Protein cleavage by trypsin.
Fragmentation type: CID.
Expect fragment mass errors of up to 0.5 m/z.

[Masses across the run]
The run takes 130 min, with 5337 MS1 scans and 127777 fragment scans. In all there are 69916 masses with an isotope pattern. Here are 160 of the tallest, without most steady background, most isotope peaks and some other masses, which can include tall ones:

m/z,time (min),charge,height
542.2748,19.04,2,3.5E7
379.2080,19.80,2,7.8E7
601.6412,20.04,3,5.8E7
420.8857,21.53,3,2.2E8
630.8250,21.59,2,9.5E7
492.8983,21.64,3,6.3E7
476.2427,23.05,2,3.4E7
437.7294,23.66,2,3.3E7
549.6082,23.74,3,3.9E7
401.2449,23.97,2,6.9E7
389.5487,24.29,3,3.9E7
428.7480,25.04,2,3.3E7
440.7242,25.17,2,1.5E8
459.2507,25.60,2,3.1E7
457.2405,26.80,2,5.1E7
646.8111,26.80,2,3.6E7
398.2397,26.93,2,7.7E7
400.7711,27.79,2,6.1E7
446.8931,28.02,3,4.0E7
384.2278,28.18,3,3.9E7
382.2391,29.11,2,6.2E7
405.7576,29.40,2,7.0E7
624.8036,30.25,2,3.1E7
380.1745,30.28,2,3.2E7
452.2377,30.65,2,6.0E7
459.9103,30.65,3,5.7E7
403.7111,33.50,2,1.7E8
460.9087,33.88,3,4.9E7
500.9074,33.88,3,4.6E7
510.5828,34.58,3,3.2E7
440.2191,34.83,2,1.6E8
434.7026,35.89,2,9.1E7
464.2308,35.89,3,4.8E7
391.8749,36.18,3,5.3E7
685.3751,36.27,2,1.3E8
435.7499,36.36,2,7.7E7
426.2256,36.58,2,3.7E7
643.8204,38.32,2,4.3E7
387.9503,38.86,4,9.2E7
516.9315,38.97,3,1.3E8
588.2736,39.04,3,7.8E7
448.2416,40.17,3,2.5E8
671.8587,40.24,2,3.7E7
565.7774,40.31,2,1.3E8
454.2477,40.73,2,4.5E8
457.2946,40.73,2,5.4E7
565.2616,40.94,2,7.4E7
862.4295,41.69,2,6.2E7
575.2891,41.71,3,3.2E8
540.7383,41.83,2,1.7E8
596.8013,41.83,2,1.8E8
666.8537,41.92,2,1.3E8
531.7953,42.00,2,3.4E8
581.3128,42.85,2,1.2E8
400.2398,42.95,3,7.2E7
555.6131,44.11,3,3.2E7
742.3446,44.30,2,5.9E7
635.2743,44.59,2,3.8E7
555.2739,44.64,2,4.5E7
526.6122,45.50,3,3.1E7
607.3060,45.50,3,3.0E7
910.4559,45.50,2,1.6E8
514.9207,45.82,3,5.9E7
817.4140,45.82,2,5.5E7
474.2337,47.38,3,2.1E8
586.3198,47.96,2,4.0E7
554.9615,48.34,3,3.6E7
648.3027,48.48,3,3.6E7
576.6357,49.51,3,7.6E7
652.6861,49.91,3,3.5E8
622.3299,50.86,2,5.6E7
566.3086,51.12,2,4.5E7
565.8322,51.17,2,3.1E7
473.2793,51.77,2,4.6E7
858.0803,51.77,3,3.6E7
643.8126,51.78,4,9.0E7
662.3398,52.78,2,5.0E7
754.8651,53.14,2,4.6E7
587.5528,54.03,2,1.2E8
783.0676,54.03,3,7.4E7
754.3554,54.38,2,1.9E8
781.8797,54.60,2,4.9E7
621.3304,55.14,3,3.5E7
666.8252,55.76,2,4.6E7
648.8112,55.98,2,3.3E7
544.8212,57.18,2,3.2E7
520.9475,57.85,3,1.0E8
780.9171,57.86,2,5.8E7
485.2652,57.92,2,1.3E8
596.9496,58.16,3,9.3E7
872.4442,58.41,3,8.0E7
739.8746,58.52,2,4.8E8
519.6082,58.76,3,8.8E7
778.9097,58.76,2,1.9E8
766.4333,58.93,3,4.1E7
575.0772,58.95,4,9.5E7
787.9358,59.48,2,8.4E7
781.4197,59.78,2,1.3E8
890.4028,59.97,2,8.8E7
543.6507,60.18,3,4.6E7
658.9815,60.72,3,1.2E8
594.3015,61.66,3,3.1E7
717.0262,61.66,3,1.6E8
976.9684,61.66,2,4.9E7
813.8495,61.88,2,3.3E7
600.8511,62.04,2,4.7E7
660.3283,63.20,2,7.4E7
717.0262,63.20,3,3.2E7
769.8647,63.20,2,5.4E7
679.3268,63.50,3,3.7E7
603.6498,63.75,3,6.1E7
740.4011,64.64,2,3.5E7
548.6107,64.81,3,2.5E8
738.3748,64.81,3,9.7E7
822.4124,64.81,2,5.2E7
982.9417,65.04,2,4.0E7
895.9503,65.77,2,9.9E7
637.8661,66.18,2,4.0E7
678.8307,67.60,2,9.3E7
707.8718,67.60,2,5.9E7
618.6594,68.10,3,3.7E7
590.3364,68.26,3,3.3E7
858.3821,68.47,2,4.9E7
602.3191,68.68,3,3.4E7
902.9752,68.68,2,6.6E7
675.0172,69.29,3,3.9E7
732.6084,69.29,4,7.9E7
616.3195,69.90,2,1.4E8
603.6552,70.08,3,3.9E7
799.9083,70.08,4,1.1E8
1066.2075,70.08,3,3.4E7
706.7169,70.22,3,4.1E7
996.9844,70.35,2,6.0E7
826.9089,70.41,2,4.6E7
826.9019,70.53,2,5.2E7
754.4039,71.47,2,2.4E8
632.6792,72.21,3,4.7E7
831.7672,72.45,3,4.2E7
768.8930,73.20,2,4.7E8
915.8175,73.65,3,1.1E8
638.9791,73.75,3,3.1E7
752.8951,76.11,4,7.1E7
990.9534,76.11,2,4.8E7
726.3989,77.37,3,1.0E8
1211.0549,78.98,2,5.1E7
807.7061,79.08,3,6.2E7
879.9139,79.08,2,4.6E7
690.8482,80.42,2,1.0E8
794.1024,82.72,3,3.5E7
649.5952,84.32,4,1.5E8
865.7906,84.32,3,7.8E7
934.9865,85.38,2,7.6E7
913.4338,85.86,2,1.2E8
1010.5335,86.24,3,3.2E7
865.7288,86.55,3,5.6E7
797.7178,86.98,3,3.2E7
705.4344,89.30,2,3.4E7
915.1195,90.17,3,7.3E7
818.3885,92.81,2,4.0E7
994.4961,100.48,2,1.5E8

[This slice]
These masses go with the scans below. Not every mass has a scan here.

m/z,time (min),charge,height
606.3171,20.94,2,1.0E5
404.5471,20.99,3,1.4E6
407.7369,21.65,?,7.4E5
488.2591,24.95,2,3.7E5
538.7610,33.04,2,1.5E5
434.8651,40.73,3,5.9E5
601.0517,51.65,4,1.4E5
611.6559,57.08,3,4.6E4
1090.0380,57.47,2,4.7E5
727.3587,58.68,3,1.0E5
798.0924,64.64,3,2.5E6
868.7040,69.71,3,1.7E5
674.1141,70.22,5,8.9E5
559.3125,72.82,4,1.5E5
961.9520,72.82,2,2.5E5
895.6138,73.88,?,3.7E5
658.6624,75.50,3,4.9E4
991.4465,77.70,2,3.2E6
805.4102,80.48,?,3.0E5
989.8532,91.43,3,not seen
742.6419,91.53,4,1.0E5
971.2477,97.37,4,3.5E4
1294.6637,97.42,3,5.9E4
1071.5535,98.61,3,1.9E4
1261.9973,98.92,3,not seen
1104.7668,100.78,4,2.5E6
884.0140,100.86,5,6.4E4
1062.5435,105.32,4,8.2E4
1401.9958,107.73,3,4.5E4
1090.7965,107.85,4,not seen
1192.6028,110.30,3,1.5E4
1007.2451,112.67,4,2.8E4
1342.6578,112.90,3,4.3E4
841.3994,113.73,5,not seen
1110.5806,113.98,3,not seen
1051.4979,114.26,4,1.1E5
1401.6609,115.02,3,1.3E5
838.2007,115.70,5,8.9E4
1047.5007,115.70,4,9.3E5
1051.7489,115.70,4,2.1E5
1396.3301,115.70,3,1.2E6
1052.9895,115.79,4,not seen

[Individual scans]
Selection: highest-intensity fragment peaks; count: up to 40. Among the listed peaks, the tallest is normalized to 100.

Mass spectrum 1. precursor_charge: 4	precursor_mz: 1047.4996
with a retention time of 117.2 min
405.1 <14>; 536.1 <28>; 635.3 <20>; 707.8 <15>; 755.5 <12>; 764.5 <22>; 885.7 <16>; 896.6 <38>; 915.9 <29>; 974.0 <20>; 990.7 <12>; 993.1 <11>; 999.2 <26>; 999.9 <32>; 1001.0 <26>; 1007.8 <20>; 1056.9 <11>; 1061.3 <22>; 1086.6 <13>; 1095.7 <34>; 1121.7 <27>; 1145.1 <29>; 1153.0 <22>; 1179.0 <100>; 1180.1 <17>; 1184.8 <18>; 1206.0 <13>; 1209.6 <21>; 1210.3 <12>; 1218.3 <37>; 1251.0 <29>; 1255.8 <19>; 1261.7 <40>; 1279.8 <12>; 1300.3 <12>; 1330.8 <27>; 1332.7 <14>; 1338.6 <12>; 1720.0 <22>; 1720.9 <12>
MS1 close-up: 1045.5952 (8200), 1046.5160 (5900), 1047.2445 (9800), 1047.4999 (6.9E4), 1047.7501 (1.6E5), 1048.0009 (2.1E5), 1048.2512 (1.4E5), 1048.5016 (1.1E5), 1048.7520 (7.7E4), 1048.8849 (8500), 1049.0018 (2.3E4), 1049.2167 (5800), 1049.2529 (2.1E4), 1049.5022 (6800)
Assignment: MLGQTPTKEELDAIIEEVDEDGSGTIDFEEFLVMMVR [fairly high]
Fragment annotation:
  405.1 y3
  536.1 y4
  635.3 y5
  915.9 y16^2
  1095.7 y19^2
  1145.1 y20^2
  1209.6 y21^2
  1330.8 y23^2
  707.8 b13^2
  764.5 b14^2
  885.7 b16^2
  999.9 b18^2
  1056.9 b19^2
  1121.7 b20^2
  1179.0 b21^2
  1251.0 b23^2
  1279.8 b24^2
  1086.6 y19-H2O^2
  990.7 b18-H2O^2

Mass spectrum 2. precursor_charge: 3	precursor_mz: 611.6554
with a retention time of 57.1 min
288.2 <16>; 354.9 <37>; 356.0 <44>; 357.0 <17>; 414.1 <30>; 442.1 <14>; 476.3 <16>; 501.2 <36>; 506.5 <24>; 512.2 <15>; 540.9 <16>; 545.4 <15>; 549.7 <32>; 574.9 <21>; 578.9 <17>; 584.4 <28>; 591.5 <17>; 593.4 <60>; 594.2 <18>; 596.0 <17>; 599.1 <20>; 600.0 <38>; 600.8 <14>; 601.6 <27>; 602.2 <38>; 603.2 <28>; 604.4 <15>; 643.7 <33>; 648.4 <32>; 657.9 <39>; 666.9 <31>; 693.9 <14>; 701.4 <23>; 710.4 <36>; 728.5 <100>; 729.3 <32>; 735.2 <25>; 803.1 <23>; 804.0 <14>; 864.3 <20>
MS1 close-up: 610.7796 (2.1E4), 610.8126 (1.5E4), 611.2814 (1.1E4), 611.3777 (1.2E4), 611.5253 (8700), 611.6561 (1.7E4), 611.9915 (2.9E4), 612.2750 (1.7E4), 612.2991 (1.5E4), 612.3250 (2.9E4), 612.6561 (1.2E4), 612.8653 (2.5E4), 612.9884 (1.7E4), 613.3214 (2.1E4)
Assignment: GERVDVLTVESFSPAAR [fairly high]
Fragment annotation:
  414.1 y4
  501.2 y5
  648.4 y6
  735.2 y7
  864.3 y8
  442.1 b4
  593.4 b11^2
  666.9 b12^2
  710.4 b13^2
  476.3 b9-H2O^2
  540.9 b10-H2O^2
  584.4 b11-H2O^2
  657.9 b12-H2O^2
  701.4 b13-H2O^2
  549.7 b10^2 or y15^3

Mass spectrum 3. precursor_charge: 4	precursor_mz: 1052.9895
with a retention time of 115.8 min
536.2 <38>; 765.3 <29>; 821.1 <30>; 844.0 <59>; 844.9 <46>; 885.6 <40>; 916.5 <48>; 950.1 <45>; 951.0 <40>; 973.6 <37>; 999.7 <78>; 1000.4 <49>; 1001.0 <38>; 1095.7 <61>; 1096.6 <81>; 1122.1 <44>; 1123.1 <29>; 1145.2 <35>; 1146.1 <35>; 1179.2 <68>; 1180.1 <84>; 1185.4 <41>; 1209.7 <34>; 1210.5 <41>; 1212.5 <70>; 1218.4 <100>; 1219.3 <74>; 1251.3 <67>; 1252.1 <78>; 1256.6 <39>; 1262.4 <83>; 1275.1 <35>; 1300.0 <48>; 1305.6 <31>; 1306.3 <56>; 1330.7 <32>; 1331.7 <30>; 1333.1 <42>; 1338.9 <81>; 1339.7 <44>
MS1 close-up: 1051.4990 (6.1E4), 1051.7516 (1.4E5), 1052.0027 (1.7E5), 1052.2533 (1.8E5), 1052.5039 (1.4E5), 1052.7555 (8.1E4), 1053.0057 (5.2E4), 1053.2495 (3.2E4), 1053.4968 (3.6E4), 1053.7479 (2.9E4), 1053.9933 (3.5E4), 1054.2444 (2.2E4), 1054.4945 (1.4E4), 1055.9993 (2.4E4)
Assignment: MLGQTPTKEELDAIIEEVDEDGSGTIDFEEFLVMMVR with a sodium ion in place of a proton (+21.982 Da); the site is not settled [low]
Fragment annotation:
  536.2 y4
  765.3 y12^2
  1095.7 y19^2
  1145.2 y20^2
  1209.7 y21^2
  821.1 b15^2
  1218.4 b22^2
  1262.4 b23^2

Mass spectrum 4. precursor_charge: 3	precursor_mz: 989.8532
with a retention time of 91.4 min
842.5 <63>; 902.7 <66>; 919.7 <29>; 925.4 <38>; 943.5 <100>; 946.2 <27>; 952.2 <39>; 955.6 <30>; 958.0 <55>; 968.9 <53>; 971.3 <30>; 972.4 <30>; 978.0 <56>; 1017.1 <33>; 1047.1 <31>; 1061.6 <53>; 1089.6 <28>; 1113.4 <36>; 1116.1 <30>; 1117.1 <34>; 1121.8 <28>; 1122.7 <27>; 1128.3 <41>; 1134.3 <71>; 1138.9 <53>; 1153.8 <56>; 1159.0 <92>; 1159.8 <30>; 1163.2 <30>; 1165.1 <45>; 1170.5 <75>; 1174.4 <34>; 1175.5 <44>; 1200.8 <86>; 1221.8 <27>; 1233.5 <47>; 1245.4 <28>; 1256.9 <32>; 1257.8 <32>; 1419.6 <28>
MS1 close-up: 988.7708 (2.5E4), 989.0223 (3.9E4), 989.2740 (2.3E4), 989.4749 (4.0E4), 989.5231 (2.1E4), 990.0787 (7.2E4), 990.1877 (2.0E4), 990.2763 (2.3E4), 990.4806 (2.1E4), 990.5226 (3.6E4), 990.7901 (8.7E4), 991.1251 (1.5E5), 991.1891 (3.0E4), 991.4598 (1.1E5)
Assignment: GGPQSVIHVLADEVQHC[Carbamidomethyl]QSILNSLLPR [low]
Fragment annotation:
  925.4 y8
  1047.1 y18^2
  1165.1 y20^2
  1221.8 y21^2
  919.7 y24^3
  1419.6 y12-H2O
  971.3 y26^3 or b10-NH3

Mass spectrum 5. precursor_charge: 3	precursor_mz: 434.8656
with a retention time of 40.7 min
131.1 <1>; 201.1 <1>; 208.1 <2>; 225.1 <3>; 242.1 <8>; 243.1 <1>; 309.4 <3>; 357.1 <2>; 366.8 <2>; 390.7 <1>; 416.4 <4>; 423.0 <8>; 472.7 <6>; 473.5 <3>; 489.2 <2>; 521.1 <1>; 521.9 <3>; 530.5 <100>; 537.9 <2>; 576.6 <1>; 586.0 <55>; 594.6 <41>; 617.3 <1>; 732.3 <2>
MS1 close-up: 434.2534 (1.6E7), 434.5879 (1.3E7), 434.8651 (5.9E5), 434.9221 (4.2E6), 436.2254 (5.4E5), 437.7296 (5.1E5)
Assignment: no confident match

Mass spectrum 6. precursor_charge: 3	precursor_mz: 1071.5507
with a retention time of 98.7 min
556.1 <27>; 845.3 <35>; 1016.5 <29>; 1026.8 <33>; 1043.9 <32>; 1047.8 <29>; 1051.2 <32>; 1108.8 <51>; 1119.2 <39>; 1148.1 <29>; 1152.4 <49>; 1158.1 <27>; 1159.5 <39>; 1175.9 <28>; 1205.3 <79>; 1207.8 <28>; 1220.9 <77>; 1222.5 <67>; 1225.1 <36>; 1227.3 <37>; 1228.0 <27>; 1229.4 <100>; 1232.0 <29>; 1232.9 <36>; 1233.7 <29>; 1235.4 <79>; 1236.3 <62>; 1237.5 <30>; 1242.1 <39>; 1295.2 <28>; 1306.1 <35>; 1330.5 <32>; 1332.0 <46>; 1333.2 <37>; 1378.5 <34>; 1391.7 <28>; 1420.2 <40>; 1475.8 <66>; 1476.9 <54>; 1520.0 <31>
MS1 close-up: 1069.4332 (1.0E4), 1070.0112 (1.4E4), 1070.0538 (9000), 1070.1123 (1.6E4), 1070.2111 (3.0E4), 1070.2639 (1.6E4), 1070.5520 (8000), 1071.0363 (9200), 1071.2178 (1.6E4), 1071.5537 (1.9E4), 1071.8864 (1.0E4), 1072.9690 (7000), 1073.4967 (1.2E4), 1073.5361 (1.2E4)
Assignment: no confident match

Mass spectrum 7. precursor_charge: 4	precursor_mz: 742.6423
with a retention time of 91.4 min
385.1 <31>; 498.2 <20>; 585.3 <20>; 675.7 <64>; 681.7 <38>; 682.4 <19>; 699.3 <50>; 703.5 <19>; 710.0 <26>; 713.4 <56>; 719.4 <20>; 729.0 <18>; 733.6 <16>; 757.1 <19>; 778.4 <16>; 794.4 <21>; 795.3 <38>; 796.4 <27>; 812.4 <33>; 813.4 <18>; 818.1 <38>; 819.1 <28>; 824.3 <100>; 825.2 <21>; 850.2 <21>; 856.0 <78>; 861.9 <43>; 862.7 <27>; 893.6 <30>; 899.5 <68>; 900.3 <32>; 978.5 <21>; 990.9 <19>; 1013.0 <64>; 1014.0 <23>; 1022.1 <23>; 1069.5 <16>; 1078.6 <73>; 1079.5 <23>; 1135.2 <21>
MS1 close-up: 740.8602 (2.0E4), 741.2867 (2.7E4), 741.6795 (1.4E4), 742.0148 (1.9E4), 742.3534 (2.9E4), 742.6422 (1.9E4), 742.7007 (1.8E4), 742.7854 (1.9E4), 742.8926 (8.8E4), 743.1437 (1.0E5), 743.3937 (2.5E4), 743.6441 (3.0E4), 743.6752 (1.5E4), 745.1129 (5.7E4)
Assignment: GGPQSVIHVLADEVQHC[Carbamidomethyl]QSILNSLLPR [fairly high]
Fragment annotation:
  385.1 y3
  498.2 y4
  585.3 y5
  699.3 y6
  812.4 y7
  990.9 y17^2
  978.5 b18^2
  1022.1 b19^2
  681.7 b19^3
  1078.6 b20^2
  1135.2 b21^2
  861.9 b24^3
  899.5 b25^3
  794.4 y7-H2O
  1013.0 b19-H2O^2
  1069.5 b20-H2O^2
  719.4 y12^2 or b20^3
  757.1 b15-H2O^2 or b21^3
  795.3 b22^3 or y7-NH3
  813.4 y7 iso1

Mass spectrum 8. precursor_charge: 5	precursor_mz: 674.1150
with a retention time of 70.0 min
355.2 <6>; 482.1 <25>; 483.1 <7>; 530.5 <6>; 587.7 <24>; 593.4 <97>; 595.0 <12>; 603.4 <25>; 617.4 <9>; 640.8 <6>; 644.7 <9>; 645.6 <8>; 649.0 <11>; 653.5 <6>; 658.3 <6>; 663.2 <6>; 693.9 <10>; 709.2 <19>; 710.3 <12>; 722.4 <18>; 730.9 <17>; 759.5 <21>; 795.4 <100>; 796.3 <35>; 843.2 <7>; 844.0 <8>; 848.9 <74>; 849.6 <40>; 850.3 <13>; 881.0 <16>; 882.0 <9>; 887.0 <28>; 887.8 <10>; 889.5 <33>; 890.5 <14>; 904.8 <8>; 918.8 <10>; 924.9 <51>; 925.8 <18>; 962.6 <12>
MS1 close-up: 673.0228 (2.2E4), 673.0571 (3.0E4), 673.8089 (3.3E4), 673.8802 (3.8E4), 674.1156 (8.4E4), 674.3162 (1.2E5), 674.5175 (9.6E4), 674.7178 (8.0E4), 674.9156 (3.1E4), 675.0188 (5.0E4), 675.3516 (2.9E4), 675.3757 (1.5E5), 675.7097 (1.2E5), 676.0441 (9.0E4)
Assignment: KPFGNSLFHMEDGEPYC[Carbamidomethyl]EKDYINLFSTK [fairly high]
Fragment annotation:
  482.1 y4
  709.2 y6
  759.5 y12^2
  889.5 y14^2
  593.4 y14^3
  644.7 b11^2
  795.4 b14^2
  530.5 b14^3
  844.0 b15^2
  617.4 b16^3
  887.0 b22^3
  924.9 b23^3
  962.6 b24^3
  730.9 b13^2 or y18-H2O^3
  483.1 y4 iso1

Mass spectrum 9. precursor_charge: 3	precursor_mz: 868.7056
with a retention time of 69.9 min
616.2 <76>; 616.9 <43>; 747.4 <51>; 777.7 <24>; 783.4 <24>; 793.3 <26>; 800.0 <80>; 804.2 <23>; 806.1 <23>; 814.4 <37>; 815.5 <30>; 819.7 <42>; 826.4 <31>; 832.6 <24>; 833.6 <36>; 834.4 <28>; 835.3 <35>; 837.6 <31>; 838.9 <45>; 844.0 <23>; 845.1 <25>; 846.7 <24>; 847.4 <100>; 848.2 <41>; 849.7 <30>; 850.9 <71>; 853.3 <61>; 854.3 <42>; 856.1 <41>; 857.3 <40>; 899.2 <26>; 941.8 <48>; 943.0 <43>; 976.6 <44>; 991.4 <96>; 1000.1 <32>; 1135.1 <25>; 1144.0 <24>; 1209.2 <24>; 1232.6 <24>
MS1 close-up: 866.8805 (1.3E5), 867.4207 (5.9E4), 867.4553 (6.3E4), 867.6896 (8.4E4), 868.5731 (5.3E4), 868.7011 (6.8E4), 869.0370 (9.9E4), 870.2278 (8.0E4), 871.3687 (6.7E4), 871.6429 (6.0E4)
Assignment: none found

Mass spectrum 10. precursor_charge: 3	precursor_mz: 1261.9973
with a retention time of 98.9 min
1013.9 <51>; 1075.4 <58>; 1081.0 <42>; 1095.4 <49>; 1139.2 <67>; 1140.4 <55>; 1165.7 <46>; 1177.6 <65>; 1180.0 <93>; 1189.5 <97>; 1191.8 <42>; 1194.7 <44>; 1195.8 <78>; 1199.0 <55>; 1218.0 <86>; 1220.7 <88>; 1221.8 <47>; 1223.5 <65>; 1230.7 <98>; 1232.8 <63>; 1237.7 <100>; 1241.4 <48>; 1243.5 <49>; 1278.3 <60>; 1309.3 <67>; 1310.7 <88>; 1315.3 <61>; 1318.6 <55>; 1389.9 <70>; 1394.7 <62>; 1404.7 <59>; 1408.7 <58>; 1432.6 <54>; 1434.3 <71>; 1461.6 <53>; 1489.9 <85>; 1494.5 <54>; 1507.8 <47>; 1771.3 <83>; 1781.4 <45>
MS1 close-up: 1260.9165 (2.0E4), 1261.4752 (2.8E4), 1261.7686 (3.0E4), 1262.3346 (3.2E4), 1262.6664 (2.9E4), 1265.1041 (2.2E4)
Assignment: KPSPEELDQGIDPNSPLFQAILDNPVVQLGLTNPK [low]
Fragment annotation:
  1165.7 y11
  1394.7 y13
  1507.8 y14
  1189.5 y22^2
  1194.7 b11
  1139.2 b21^2
  1195.8 b22^2

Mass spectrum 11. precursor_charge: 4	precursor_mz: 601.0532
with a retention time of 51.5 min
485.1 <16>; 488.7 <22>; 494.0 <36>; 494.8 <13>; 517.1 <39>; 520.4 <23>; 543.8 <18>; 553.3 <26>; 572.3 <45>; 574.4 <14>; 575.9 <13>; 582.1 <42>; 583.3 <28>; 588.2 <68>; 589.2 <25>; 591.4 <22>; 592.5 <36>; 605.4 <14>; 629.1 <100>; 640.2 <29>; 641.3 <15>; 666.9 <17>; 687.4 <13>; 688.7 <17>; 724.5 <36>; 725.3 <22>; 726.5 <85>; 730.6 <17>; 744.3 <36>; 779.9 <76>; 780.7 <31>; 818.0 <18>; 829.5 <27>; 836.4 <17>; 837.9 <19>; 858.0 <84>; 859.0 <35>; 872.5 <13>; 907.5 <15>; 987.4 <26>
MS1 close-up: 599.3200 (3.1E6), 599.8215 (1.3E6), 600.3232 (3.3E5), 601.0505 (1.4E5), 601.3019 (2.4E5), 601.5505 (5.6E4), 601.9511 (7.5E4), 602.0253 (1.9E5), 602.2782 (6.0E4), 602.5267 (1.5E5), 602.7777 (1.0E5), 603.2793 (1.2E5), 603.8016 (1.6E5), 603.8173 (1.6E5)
Assignment: HIDCAQVYQNEKEVGVALQEK [medium]
Fragment annotation:
  517.1 y4
  588.2 y5
  687.4 y6
  744.3 y7
  818.0 y14^2
  779.9 b13^2
  829.5 b14^2
  858.0 b15^2
  572.3 b15^3
  907.5 b16^2
  605.4 b16^3
  629.1 b17^3
  589.2 y5 iso1

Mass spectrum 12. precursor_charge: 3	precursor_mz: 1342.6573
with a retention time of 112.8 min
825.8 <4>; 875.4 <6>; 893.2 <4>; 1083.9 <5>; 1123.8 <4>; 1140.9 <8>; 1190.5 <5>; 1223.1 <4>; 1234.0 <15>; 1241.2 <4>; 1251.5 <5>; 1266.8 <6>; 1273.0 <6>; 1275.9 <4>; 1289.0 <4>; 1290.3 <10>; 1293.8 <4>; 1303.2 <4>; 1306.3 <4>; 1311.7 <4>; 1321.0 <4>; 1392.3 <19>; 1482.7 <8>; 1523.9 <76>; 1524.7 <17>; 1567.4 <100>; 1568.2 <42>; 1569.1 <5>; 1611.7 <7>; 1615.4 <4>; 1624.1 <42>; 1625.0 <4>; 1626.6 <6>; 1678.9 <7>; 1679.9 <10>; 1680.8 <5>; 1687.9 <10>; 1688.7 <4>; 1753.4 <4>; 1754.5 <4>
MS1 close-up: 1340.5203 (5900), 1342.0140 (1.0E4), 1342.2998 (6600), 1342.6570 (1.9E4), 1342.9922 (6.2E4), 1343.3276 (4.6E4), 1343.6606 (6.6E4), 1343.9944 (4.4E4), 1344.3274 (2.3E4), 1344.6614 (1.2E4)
Assignment: EEDFMQLSPQELISVISNDSLNVEKEEVVFEAVMK [fairly high]
Fragment annotation:
  1083.9 y19^2
  1140.9 y20^2
  1234.0 y22^2
  1290.3 y23^2
  1523.9 y27^2
  1567.4 y28^2
  1624.1 y29^2
  1687.9 y30^2
  1753.4 y31^2
  893.2 b7
  1678.9 y30-H2O^2
  1679.9 y30-NH3^2
  875.4 b7-H2O

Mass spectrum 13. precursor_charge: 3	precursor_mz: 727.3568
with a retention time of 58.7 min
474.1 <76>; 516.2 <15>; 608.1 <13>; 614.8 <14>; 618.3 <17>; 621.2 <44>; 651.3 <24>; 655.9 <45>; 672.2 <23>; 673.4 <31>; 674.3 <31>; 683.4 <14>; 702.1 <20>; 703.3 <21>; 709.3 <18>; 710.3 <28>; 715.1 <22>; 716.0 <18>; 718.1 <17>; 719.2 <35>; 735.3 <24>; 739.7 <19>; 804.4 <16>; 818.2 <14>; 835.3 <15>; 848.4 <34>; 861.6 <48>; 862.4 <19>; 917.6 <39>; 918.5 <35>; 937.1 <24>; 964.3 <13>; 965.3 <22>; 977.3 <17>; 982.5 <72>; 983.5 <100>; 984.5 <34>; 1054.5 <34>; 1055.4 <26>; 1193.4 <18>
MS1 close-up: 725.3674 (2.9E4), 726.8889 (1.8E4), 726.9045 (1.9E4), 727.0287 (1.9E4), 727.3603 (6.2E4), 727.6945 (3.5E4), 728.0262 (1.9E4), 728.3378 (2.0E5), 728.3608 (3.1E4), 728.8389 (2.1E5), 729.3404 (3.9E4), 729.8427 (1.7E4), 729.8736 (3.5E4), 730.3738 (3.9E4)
Assignment: TLMLNEDKPADDYSAVLQ[Deamidated]R [fairly high]
Fragment annotation:
  516.2 y4
  674.3 y6
  618.3 y11^2
  739.7 y13^2
  804.4 y14^2
  861.6 y15^2
  983.5 y17^2
  614.8 b11^2
  672.2 b12^2

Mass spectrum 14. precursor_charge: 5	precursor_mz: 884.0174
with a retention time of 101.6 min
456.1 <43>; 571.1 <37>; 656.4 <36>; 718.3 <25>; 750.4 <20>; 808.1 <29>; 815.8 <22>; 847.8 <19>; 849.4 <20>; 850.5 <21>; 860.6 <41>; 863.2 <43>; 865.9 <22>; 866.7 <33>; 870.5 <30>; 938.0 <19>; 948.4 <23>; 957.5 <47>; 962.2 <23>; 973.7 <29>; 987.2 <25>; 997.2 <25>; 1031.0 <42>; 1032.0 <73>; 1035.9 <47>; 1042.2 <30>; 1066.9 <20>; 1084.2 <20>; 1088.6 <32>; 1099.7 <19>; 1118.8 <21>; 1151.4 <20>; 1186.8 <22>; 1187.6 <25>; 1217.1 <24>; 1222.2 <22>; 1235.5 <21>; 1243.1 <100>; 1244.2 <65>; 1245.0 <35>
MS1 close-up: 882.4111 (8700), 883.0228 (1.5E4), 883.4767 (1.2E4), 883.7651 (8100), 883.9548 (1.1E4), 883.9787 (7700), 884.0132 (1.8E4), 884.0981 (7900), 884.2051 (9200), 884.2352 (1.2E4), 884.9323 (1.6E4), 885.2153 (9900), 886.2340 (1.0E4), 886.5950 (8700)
Assignment: LKPESMYETWEDDLDGIHIVAFAEEADPDGYEFLETLK [fairly high]
Fragment annotation:
  750.4 y6
  1099.7 y9
  656.4 y11^2
  849.4 b7
  1186.8 b20^2
  1222.2 b21^2
  1035.9 b27^3

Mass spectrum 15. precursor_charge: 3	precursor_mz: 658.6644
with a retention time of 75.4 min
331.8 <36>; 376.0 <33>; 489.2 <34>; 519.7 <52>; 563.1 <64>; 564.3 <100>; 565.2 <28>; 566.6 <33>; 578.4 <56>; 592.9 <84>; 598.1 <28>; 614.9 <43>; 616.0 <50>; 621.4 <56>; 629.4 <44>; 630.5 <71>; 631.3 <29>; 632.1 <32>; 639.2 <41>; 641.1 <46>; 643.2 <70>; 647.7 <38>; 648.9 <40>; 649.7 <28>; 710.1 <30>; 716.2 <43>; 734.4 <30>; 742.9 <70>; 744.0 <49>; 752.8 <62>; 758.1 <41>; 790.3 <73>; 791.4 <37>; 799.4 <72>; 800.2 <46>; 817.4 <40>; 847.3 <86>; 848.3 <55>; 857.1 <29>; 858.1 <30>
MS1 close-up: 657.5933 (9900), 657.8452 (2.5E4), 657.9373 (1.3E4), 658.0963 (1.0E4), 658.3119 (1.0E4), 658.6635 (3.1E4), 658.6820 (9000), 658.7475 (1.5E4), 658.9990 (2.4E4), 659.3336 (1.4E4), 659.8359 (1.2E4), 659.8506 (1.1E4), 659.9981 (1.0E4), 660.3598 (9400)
Assignment: GAEEEVQVTLAGGAPWGFR [fairly high]
Fragment annotation:
  790.3 y7
  847.3 y8
  566.6 y11^2
  614.9 b6
  564.3 b11^2
  592.9 b12^2
  621.4 b13^2
  598.1 b6-NH3
  791.4 y7 iso1
  848.3 y8 iso1

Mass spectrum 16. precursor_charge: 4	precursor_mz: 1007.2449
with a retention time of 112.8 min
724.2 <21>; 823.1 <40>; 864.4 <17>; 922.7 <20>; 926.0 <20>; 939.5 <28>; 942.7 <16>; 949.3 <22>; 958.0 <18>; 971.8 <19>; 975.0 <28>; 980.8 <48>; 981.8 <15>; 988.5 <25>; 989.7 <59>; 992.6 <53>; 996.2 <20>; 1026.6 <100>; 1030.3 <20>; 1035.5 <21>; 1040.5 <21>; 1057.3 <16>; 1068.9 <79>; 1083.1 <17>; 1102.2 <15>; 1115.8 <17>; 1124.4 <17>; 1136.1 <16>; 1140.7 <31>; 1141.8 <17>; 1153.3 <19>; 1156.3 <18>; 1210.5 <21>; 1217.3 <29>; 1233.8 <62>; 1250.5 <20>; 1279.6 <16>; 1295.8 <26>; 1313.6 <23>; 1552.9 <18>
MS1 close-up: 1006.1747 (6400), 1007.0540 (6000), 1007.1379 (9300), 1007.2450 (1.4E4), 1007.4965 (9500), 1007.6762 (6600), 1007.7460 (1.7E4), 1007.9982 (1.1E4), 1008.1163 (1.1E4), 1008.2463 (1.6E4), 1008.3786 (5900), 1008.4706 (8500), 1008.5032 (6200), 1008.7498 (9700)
Assignment: EEDFMQLSPQELISVISNDSLNVEKEEVVFEAVMK [fairly high]
Fragment annotation:
  724.2 y6
  922.7 y8
  926.0 y16^2
  1040.5 y18^2
  1140.7 y20^2
  1233.8 y22^2
  823.1 y22^3
  1083.1 y29^3
  1552.9 b27^2

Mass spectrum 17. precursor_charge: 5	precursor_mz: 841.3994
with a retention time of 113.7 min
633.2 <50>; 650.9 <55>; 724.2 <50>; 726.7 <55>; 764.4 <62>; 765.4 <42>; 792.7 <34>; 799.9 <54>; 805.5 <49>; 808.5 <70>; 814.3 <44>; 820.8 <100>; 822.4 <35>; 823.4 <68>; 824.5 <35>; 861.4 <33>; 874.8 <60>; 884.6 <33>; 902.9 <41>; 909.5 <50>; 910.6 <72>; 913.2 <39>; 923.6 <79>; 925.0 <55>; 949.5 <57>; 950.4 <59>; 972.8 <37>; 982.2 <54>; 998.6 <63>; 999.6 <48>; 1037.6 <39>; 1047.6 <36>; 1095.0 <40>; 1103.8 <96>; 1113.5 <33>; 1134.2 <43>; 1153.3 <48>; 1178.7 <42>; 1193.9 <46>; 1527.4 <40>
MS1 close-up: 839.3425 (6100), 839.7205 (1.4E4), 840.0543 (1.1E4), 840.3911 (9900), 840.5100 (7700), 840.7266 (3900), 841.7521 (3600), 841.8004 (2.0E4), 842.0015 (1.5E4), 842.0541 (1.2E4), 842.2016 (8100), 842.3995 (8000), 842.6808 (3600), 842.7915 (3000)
Assignment: MLGQTPTKEELDAIIEEVDEDGSGTIDFEEFLVM[Oxidation]MVR [very low]; MLGQTPTKEELDAIIEEVDEDGSGTIDFEEFLVMM[Oxidation]VR [very low]
These differ only in where the modification sits.
Fragment annotation (top candidate):
  764.4 y6
  1103.8 y19^2
  1153.3 y20^2

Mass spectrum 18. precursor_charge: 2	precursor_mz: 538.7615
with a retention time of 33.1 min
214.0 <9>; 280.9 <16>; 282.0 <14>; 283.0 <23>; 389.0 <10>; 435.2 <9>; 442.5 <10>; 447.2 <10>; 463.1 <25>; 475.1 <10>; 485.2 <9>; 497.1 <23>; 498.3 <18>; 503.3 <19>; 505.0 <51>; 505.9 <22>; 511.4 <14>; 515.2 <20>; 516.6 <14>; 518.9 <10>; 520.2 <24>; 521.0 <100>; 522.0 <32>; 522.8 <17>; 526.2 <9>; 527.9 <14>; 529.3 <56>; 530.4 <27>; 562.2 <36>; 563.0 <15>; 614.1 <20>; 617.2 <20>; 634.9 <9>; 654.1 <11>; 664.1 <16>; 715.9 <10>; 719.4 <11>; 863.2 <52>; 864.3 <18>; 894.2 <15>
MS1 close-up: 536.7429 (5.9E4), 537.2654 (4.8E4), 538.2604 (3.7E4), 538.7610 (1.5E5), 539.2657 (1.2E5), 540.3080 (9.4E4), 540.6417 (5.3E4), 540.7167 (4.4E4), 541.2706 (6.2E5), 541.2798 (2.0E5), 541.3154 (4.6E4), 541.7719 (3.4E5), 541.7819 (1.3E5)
Assignment: NVDSVVGGACR [low]
Fragment annotation:
  463.1 y5
  562.2 y6
  863.2 y9
  214.0 b2
  515.2 b5
  614.1 b6
  389.0 y4-NH3
  497.1 b5-H2O
  529.3 precursor-H2O^2
  563.0 y6 iso1
  864.3 y9 iso1

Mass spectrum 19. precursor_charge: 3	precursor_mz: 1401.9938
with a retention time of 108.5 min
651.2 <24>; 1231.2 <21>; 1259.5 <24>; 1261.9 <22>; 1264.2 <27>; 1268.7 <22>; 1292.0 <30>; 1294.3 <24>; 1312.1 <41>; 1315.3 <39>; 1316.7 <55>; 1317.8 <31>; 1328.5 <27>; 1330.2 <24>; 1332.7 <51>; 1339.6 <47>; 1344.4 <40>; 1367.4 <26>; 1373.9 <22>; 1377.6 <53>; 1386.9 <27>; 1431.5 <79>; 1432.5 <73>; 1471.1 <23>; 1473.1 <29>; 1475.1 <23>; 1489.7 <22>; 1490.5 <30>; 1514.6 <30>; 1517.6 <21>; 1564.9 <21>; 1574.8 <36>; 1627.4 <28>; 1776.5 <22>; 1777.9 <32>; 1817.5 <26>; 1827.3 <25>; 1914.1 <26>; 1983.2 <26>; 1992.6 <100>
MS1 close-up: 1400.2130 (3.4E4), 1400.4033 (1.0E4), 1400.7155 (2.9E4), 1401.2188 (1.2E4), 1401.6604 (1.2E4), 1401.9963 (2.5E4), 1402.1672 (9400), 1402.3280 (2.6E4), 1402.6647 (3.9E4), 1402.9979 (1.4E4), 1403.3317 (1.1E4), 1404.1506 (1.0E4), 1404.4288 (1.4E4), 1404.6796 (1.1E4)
Assignment: MLGQTPTKEELDAIIEEVDEDGSGTIDFEEFLVM[Oxidation]MVR isolated at M+1 [very low]; MLGQ[Deamidated]TPTKEELDAIIEEVDEDGSGTIDFEEFLVM[Oxidation]MVR [very low]
Fragment annotation (top candidate):
  651.2 y5
  1316.7 y10
  1431.5 y11
  1330.2 b25^2
  1386.9 b26^2
  1517.6 b28^2
  1377.6 b26-H2O^2
  1817.5 b33-H2O^2
  1317.8 y10 iso1
  1432.5 y11 iso1

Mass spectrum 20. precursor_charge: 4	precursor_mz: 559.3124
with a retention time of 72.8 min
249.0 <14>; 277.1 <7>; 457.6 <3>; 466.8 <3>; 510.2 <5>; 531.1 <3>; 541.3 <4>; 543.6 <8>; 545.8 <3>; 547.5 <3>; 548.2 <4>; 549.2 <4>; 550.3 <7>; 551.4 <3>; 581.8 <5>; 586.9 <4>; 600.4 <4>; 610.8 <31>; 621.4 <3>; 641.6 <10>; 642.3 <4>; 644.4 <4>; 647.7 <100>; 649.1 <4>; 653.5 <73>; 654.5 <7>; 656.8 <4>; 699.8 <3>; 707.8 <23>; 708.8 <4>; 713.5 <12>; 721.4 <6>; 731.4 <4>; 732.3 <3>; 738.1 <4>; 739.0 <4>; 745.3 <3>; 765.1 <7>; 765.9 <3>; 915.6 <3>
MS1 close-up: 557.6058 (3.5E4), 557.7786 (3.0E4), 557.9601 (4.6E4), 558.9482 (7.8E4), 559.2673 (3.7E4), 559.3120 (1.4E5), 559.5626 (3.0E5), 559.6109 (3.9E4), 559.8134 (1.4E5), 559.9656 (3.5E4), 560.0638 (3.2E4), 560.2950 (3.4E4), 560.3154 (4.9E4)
Assignment: LYQSTLLQDGLKDLLEEKK [high]
Fragment annotation:
  586.9 y10^2
  644.4 y11^2
  765.1 y13^2
  915.6 y16^2
  610.8 y16^3
  653.5 y17^3
  707.8 y18^3
  277.1 b2
  249.0 a2
  647.7 y17-H2O^3 or y17-NH3^3

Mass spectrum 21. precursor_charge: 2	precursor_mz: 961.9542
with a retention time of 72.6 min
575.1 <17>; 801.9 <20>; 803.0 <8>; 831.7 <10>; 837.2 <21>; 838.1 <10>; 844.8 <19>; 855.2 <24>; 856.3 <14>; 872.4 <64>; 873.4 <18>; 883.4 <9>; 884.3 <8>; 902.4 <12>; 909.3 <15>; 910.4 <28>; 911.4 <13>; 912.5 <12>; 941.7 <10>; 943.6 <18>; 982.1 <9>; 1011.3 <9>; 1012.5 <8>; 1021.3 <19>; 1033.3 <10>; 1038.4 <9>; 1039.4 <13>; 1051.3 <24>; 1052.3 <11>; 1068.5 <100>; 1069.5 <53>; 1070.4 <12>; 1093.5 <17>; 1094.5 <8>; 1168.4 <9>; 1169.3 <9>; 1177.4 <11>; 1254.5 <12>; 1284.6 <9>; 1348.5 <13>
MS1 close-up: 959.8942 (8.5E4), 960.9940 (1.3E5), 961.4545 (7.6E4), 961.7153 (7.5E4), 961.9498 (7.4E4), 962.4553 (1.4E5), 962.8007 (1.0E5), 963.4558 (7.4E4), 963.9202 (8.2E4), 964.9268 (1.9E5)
Assignment: FSCDTDGEPVPTVTWLR [fairly high]
Fragment annotation:
  575.1 y4
  872.4 y7
  1068.5 y9
  1254.5 y11
  844.8 y15^2
  855.2 b8
  1051.3 b10
  1348.5 b13
  837.2 b8-H2O
  1033.3 b10-H2O
  838.1 b8-H2O iso1
  856.3 b8 iso1
  873.4 y7 iso1
  1052.3 b10 iso1
  1069.5 y9 iso1

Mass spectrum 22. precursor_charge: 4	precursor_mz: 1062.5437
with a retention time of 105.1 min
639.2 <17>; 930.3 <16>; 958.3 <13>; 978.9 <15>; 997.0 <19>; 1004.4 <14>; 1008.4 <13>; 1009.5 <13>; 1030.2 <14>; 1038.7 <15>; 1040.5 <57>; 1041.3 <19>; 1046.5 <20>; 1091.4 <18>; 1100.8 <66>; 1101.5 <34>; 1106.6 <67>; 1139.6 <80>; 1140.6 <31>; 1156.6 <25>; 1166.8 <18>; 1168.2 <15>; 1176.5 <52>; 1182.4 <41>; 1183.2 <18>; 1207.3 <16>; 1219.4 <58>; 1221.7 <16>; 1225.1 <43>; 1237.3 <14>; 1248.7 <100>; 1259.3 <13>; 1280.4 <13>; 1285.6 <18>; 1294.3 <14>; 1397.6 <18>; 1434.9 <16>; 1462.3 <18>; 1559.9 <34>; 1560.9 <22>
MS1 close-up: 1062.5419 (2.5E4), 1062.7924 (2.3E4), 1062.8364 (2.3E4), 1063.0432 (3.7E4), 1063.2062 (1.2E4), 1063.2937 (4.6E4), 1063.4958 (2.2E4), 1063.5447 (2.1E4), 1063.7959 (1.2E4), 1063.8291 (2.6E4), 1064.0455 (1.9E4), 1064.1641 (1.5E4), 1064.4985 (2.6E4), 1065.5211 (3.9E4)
Assignment: DFLQAQQVQAPVELYSDWLTVGHVDEFMTFIPIPGKK [fairly high]
Fragment annotation:
  958.3 y17^2
  1008.4 y18^2
  1259.3 y22^2
  1397.6 y24^2
  1559.9 y27^2
  1106.6 y29^3
  1139.6 y30^3
  1182.4 y31^3
  1225.1 y32^3
  1248.7 y33^3
  1040.5 y27^3 or b9-H2O

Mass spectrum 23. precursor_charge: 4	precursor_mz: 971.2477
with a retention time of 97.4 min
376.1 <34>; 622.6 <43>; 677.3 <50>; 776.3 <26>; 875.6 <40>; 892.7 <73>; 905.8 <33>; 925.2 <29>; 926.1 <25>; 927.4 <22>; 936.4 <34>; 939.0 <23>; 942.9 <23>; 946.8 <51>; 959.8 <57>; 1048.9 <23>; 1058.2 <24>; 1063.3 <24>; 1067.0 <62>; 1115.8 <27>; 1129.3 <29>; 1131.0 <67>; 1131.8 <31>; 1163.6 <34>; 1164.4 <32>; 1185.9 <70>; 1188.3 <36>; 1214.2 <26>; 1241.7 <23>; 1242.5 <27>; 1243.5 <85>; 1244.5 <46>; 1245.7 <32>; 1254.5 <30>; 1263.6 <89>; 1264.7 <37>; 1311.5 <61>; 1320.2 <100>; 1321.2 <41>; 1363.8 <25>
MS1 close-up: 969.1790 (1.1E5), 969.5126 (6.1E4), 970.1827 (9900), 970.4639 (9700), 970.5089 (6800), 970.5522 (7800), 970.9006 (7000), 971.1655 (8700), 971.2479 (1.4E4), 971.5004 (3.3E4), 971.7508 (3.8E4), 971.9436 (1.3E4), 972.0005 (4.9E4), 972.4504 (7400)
Assignment: DSEDVYNLKNPTLFIFAENDTVIPLEQVSTLTQK [fairly high]
Fragment annotation:
  376.1 y3
  677.3 y6
  776.3 y7
  1243.5 y11
  1067.0 y19^2
  936.4 b8
  875.6 b15^2
  1048.9 b18^2
  1163.6 b20^2
  1214.2 b21^2
  1263.6 b22^2
  1320.2 b23^2
  1058.2 y19-H2O^2
  1244.5 y11 iso1

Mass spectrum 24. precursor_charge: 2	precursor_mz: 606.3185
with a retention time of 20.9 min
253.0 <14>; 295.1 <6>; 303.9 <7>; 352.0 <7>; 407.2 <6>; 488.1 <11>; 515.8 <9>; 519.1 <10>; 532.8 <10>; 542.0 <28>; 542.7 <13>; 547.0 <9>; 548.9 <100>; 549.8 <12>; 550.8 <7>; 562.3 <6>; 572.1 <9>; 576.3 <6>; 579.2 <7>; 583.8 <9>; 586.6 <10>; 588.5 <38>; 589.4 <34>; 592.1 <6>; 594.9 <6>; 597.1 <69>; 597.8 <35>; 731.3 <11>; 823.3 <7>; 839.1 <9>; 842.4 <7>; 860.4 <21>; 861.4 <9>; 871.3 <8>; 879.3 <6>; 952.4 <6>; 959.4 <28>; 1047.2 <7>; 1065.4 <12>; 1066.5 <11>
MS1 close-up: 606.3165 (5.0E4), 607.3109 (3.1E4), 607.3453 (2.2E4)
Assignment: DHVEKDDIIK [high]
Fragment annotation:
  488.1 y4
  731.3 y6
  860.4 y7
  959.4 y8
  548.9 y9^2
  253.0 b2
  352.0 b3
  839.1 b7
  952.4 b8
  1065.4 b9
  842.4 y7-H2O
  592.1 b5-NH3
  597.1 precursor-H2O^2
  861.4 y7 iso1

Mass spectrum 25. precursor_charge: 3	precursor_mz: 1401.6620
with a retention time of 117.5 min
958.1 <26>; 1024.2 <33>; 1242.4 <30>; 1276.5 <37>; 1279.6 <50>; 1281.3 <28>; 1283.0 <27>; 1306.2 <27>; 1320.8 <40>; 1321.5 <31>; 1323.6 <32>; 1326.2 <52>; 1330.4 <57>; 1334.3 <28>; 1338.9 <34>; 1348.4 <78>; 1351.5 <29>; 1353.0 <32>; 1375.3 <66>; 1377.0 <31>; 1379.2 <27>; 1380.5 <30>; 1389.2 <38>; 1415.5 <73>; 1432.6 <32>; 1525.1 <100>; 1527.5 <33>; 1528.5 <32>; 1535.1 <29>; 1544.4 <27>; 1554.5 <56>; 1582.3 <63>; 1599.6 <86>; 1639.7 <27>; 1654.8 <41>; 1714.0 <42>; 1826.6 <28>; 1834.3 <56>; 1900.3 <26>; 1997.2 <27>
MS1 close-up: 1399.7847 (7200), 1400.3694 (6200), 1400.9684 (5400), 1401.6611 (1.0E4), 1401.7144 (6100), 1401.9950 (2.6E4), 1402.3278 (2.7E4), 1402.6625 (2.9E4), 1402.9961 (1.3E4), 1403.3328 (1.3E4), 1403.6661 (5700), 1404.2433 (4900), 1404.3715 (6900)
Assignment: M[Oxidation]LGQTPTKEELDAIIEEVDEDGSGTIDFEEFLVMMVR [low]
Fragment annotation:
  1024.2 y8
  1415.5 y11
  1330.4 y23^2
  958.1 b17^2
  1654.8 b30^2
  1834.3 b33^2
  1900.3 b34^2
  1639.7 b15-NH3

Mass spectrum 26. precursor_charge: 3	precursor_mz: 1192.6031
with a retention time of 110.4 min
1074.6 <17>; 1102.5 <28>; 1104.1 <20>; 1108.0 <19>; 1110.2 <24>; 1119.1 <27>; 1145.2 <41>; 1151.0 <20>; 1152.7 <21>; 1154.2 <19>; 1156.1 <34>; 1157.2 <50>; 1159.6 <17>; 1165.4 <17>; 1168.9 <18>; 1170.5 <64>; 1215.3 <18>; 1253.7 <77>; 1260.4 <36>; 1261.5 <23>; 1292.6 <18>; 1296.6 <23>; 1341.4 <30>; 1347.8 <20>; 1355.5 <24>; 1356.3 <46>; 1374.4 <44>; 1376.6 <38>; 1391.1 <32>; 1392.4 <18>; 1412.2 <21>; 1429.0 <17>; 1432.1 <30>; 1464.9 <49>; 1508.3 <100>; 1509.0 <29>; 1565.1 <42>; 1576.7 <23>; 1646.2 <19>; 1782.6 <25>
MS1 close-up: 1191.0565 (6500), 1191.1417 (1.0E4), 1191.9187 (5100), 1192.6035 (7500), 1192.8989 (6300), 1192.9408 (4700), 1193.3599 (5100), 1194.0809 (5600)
Assignment: IGLYLSFADGVLAFYDASNPDVLTPIFSFHER isolated at M+1 [low]
Fragment annotation:
  1355.5 y24^2
  1391.1 y25^2
  1464.9 y26^2
  1508.3 y27^2
  1565.1 y28^2
  1646.2 y29^2
  1165.4 b22^2
  1119.1 y19-H2O^2
  1156.1 b22-H2O^2

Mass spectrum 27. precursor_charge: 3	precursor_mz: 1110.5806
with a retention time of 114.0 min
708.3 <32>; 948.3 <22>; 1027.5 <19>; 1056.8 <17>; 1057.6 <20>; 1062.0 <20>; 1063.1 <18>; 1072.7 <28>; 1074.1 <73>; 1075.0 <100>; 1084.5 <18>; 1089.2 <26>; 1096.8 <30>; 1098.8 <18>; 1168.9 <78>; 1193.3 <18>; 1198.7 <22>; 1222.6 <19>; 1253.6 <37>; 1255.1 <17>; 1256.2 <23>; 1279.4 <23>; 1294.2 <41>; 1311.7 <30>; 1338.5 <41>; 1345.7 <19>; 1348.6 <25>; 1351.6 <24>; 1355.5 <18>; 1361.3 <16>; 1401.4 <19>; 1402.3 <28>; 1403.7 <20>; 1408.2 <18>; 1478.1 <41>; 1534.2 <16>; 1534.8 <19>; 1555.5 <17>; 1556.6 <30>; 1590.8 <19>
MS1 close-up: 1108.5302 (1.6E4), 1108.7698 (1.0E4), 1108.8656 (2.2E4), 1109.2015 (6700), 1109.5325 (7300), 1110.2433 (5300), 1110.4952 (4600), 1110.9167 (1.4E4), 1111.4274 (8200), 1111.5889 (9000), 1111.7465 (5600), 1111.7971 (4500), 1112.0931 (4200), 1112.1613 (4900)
Assignment: ITGQ[Deamidated]LTSAIAQQEDVAVQLEALDILSDMLSR [very low]; ITGQLTSAIAQQEDVAVQLEALDILSDMLSR isolated at M+1 [very low]; ITGQLTSAIAQQEDVAVQ[Deamidated]LEALDILSDMLSR [very low]; ITGQLTSAIAQ[Deamidated]QEDVAVQLEALDILSDMLSR [very low]
Fragment annotation (top candidate):
  708.3 y6
  1222.6 y22^2
  1279.4 y23^2
  1084.5 b21^2
  1198.7 b23^2
  1255.1 b24^2
  1311.7 b25^2
  1355.5 b26^2
  1478.1 b28^2
  1534.8 b29^2
  1345.7 y12-NH3
  1403.7 b27-H2O^2
  1057.6 a11

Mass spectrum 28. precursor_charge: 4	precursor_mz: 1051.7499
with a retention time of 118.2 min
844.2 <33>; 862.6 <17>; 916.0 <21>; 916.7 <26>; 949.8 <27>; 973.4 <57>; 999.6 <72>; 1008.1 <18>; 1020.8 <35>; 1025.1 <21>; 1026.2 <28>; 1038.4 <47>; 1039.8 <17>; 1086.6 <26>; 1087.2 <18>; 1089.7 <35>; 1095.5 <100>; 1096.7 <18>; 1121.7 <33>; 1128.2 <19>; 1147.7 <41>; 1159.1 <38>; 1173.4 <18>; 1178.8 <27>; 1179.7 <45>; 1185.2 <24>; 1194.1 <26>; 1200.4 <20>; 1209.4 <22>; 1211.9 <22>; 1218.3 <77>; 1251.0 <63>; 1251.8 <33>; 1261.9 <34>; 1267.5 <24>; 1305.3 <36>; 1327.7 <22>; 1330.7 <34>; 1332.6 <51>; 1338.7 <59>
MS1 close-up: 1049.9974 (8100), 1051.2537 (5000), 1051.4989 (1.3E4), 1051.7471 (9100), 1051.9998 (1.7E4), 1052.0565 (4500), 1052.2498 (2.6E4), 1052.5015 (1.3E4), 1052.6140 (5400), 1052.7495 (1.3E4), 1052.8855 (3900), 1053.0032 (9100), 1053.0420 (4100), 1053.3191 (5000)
Assignment: no confident match

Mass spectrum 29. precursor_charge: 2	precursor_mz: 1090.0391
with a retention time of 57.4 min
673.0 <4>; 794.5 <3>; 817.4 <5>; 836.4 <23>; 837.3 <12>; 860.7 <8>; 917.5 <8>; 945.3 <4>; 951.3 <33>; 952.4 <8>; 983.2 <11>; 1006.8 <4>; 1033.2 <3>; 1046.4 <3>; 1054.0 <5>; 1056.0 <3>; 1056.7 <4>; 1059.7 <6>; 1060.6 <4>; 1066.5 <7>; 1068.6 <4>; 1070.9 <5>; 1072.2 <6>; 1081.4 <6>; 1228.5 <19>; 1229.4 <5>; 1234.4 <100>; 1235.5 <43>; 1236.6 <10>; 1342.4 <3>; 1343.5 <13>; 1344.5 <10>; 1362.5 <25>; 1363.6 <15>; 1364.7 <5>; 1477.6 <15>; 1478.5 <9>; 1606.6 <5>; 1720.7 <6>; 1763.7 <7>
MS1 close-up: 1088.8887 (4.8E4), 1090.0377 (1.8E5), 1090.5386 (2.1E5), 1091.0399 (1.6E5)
Assignment: TLMLNEDKPADDYSAVLQR [high]
Fragment annotation:
  836.4 y7
  951.3 y8
  1066.5 y9
  1234.4 y11
  1362.5 y12
  1477.6 y13
  1606.6 y14
  1720.7 y15
  860.7 y15^2
  983.2 y17^2
  817.4 b7
  945.3 b8
  1228.5 b11
  1343.5 b12
  1763.7 b16
  917.5 y16^2 or a8
  837.3 y7 iso1
  952.4 y8 iso1
  1229.4 b11 iso1
  1235.5 y11 iso1
  1344.5 b12 iso1
  1363.6 y12 iso1
  1478.5 y13 iso1

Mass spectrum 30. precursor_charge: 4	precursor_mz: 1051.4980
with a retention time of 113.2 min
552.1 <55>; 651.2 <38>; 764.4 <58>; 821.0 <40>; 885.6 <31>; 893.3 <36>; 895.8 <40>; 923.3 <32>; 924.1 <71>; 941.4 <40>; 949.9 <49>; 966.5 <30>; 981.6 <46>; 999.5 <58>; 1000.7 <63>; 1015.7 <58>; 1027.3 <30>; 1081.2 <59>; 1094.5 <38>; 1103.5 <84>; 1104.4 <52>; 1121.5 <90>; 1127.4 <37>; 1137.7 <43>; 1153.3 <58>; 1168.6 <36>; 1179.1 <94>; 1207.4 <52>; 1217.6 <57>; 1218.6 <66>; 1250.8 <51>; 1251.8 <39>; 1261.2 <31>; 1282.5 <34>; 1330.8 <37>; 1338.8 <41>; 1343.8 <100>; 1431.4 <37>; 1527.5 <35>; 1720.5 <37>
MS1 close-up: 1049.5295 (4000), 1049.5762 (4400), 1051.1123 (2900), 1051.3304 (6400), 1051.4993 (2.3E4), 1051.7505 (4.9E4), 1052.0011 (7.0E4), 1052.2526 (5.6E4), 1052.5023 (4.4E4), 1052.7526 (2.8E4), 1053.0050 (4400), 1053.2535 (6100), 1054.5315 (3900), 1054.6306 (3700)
Assignment: MLGQTPTKEELDAIIEEVDEDGSGTIDFEEFLVMM[Oxidation]VR [low]; MLGQTPTKEELDAIIEEVDEDGSGTIDFEEFLVM[Oxidation]MVR [low]
These differ only in where the modification sits.
Fragment annotation (top candidate):
  552.1 y4
  651.2 y5
  764.4 y6
  924.1 y16^2
  981.6 y17^2
  1103.5 y19^2
  1153.3 y20^2
  1217.6 y21^2
  1282.5 y22^2
  1338.8 y23^2
  1343.8 b12
  821.0 b15^2
  885.6 b16^2
  999.5 b18^2
  1121.5 b20^2
  1179.1 b21^2
  1207.4 b22^2
  1720.5 b31^2

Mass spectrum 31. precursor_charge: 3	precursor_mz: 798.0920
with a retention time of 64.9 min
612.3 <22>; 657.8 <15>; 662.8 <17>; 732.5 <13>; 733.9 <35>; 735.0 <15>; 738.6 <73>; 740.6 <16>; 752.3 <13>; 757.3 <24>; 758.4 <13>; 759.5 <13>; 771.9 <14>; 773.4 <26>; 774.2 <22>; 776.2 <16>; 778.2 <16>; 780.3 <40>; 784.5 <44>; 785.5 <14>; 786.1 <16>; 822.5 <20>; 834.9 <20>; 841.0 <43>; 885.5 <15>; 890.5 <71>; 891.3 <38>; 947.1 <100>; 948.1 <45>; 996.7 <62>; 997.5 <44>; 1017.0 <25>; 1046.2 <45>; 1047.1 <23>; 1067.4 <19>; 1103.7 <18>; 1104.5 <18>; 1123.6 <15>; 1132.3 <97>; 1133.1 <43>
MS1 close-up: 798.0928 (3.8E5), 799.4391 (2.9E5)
Assignment: ERLTLPLGGAAAVDEYLEYRR [fairly high]; KGDVVIVLTGWRPGSGFTNTMR isolated at M+1 [very low]
More than one peptide fits the precursor and some of the fragments.
Fragment annotation (top candidate):
  657.8 y10^2
  757.3 y13^2
  890.5 y16^2
  947.1 y17^2
  1132.3 y20^2
  885.5 b17^2

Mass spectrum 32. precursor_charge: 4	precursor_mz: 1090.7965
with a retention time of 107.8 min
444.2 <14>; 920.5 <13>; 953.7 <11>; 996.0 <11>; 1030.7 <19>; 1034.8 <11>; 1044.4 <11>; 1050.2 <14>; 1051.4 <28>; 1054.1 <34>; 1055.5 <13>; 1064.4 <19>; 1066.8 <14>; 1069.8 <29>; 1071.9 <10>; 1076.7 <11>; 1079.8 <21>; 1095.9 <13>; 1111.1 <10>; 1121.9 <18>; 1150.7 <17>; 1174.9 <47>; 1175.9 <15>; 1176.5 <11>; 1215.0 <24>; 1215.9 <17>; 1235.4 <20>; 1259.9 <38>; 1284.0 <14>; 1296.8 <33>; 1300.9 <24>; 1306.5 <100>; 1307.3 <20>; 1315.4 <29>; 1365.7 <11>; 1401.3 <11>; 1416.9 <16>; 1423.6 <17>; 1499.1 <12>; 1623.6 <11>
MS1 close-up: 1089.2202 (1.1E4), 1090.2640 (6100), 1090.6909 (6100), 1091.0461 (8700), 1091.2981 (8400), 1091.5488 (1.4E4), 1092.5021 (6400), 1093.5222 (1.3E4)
Assignment: [Acetyl]-TTQAPMFTQPLQSVVVLEGSTATFEAHVSGSPVPEVSWFR [low]
Fragment annotation:
  1174.9 y22^2
  1306.5 y36^3
  444.2 b4
  920.5 y7 or b8

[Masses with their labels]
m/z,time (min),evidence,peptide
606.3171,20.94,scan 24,DHVEKDDIIK
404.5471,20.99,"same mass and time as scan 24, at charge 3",DHVEKDDIIK
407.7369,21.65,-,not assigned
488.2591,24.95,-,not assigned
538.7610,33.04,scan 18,NVDSVVGGACR (uncertain)
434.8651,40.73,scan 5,not assigned
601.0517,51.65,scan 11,HIDCAQVYQNEKEVGVALQEK (uncertain)
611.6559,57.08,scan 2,GERVDVLTVESFSPAAR
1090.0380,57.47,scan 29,TLMLNEDKPADDYSAVLQR
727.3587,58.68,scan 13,TLMLNEDKPADDYSAVLQ[Deamidated]R
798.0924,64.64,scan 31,ERLTLPLGGAAAVDEYLEYRR
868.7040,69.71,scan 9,not assigned
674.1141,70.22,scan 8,KPFGNSLFHMEDGEPYC[Carbamidomethyl]EKDYINLFSTK
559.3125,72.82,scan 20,LYQSTLLQDGLKDLLEEKK
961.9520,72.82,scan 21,FSCDTDGEPVPTVTWLR
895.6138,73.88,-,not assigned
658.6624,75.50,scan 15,GAEEEVQVTLAGGAPWGFR
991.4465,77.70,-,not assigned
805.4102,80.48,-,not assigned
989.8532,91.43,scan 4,GGPQSVIHVLADEVQHC[Carbamidomethyl]QSILNSLLPR (uncertain)
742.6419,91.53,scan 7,GGPQSVIHVLADEVQHC[Carbamidomethyl]QSILNSLLPR
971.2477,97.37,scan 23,DSEDVYNLKNPTLFIFAENDTVIPLEQVSTLTQK
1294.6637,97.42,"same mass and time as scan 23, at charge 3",DSEDVYNLKNPTLFIFAENDTVIPLEQVSTLTQK
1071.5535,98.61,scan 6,not assigned
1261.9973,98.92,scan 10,KPSPEELDQGIDPNSPLFQAILDNPVVQLGLTNPK (uncertain)
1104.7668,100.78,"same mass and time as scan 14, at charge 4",LKPESMYETWEDDLDGIHIVAFAEEADPDGYEFLETLK
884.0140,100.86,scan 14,LKPESMYETWEDDLDGIHIVAFAEEADPDGYEFLETLK
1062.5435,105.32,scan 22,DFLQAQQVQAPVELYSDWLTVGHVDEFMTFIPIPGKK
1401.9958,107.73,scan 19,MLGQTPTKEELDAIIEEVDEDGSGTIDFEEFLVM[Oxidation]MVR isolated at M+1 (only a guess)
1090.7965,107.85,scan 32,[Acetyl]-TTQAPMFTQPLQSVVVLEGSTATFEAHVSGSPVPEVSWFR (uncertain)
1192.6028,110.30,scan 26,IGLYLSFADGVLAFYDASNPDVLTPIFSFHER isolated at M+1 (uncertain)
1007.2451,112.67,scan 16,EEDFMQLSPQELISVISNDSLNVEKEEVVFEAVMK
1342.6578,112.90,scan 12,EEDFMQLSPQELISVISNDSLNVEKEEVVFEAVMK
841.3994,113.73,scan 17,MLGQTPTKEELDAIIEEVDEDGSGTIDFEEFLVM[Oxidation]MVR (only a guess)
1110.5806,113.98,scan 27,ITGQ[Deamidated]LTSAIAQQEDVAVQLEALDILSDMLSR (only a guess)
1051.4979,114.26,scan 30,MLGQTPTKEELDAIIEEVDEDGSGTIDFEEFLVMM[Oxidation]VR (site uncertain)
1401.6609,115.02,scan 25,M[Oxidation]LGQTPTKEELDAIIEEVDEDGSGTIDFEEFLVMMVR (uncertain)
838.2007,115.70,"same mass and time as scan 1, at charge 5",MLGQTPTKEELDAIIEEVDEDGSGTIDFEEFLVMMVR
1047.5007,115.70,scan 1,MLGQTPTKEELDAIIEEVDEDGSGTIDFEEFLVMMVR
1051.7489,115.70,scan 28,not assigned
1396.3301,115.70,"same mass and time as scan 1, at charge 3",MLGQTPTKEELDAIIEEVDEDGSGTIDFEEFLVMMVR
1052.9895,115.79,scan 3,MLGQTPTKEELDAIIEEVDEDGSGTIDFEEFLVMMVR + a sodium ion in place of a proton (+21.982 Da) (site open) (only a guess)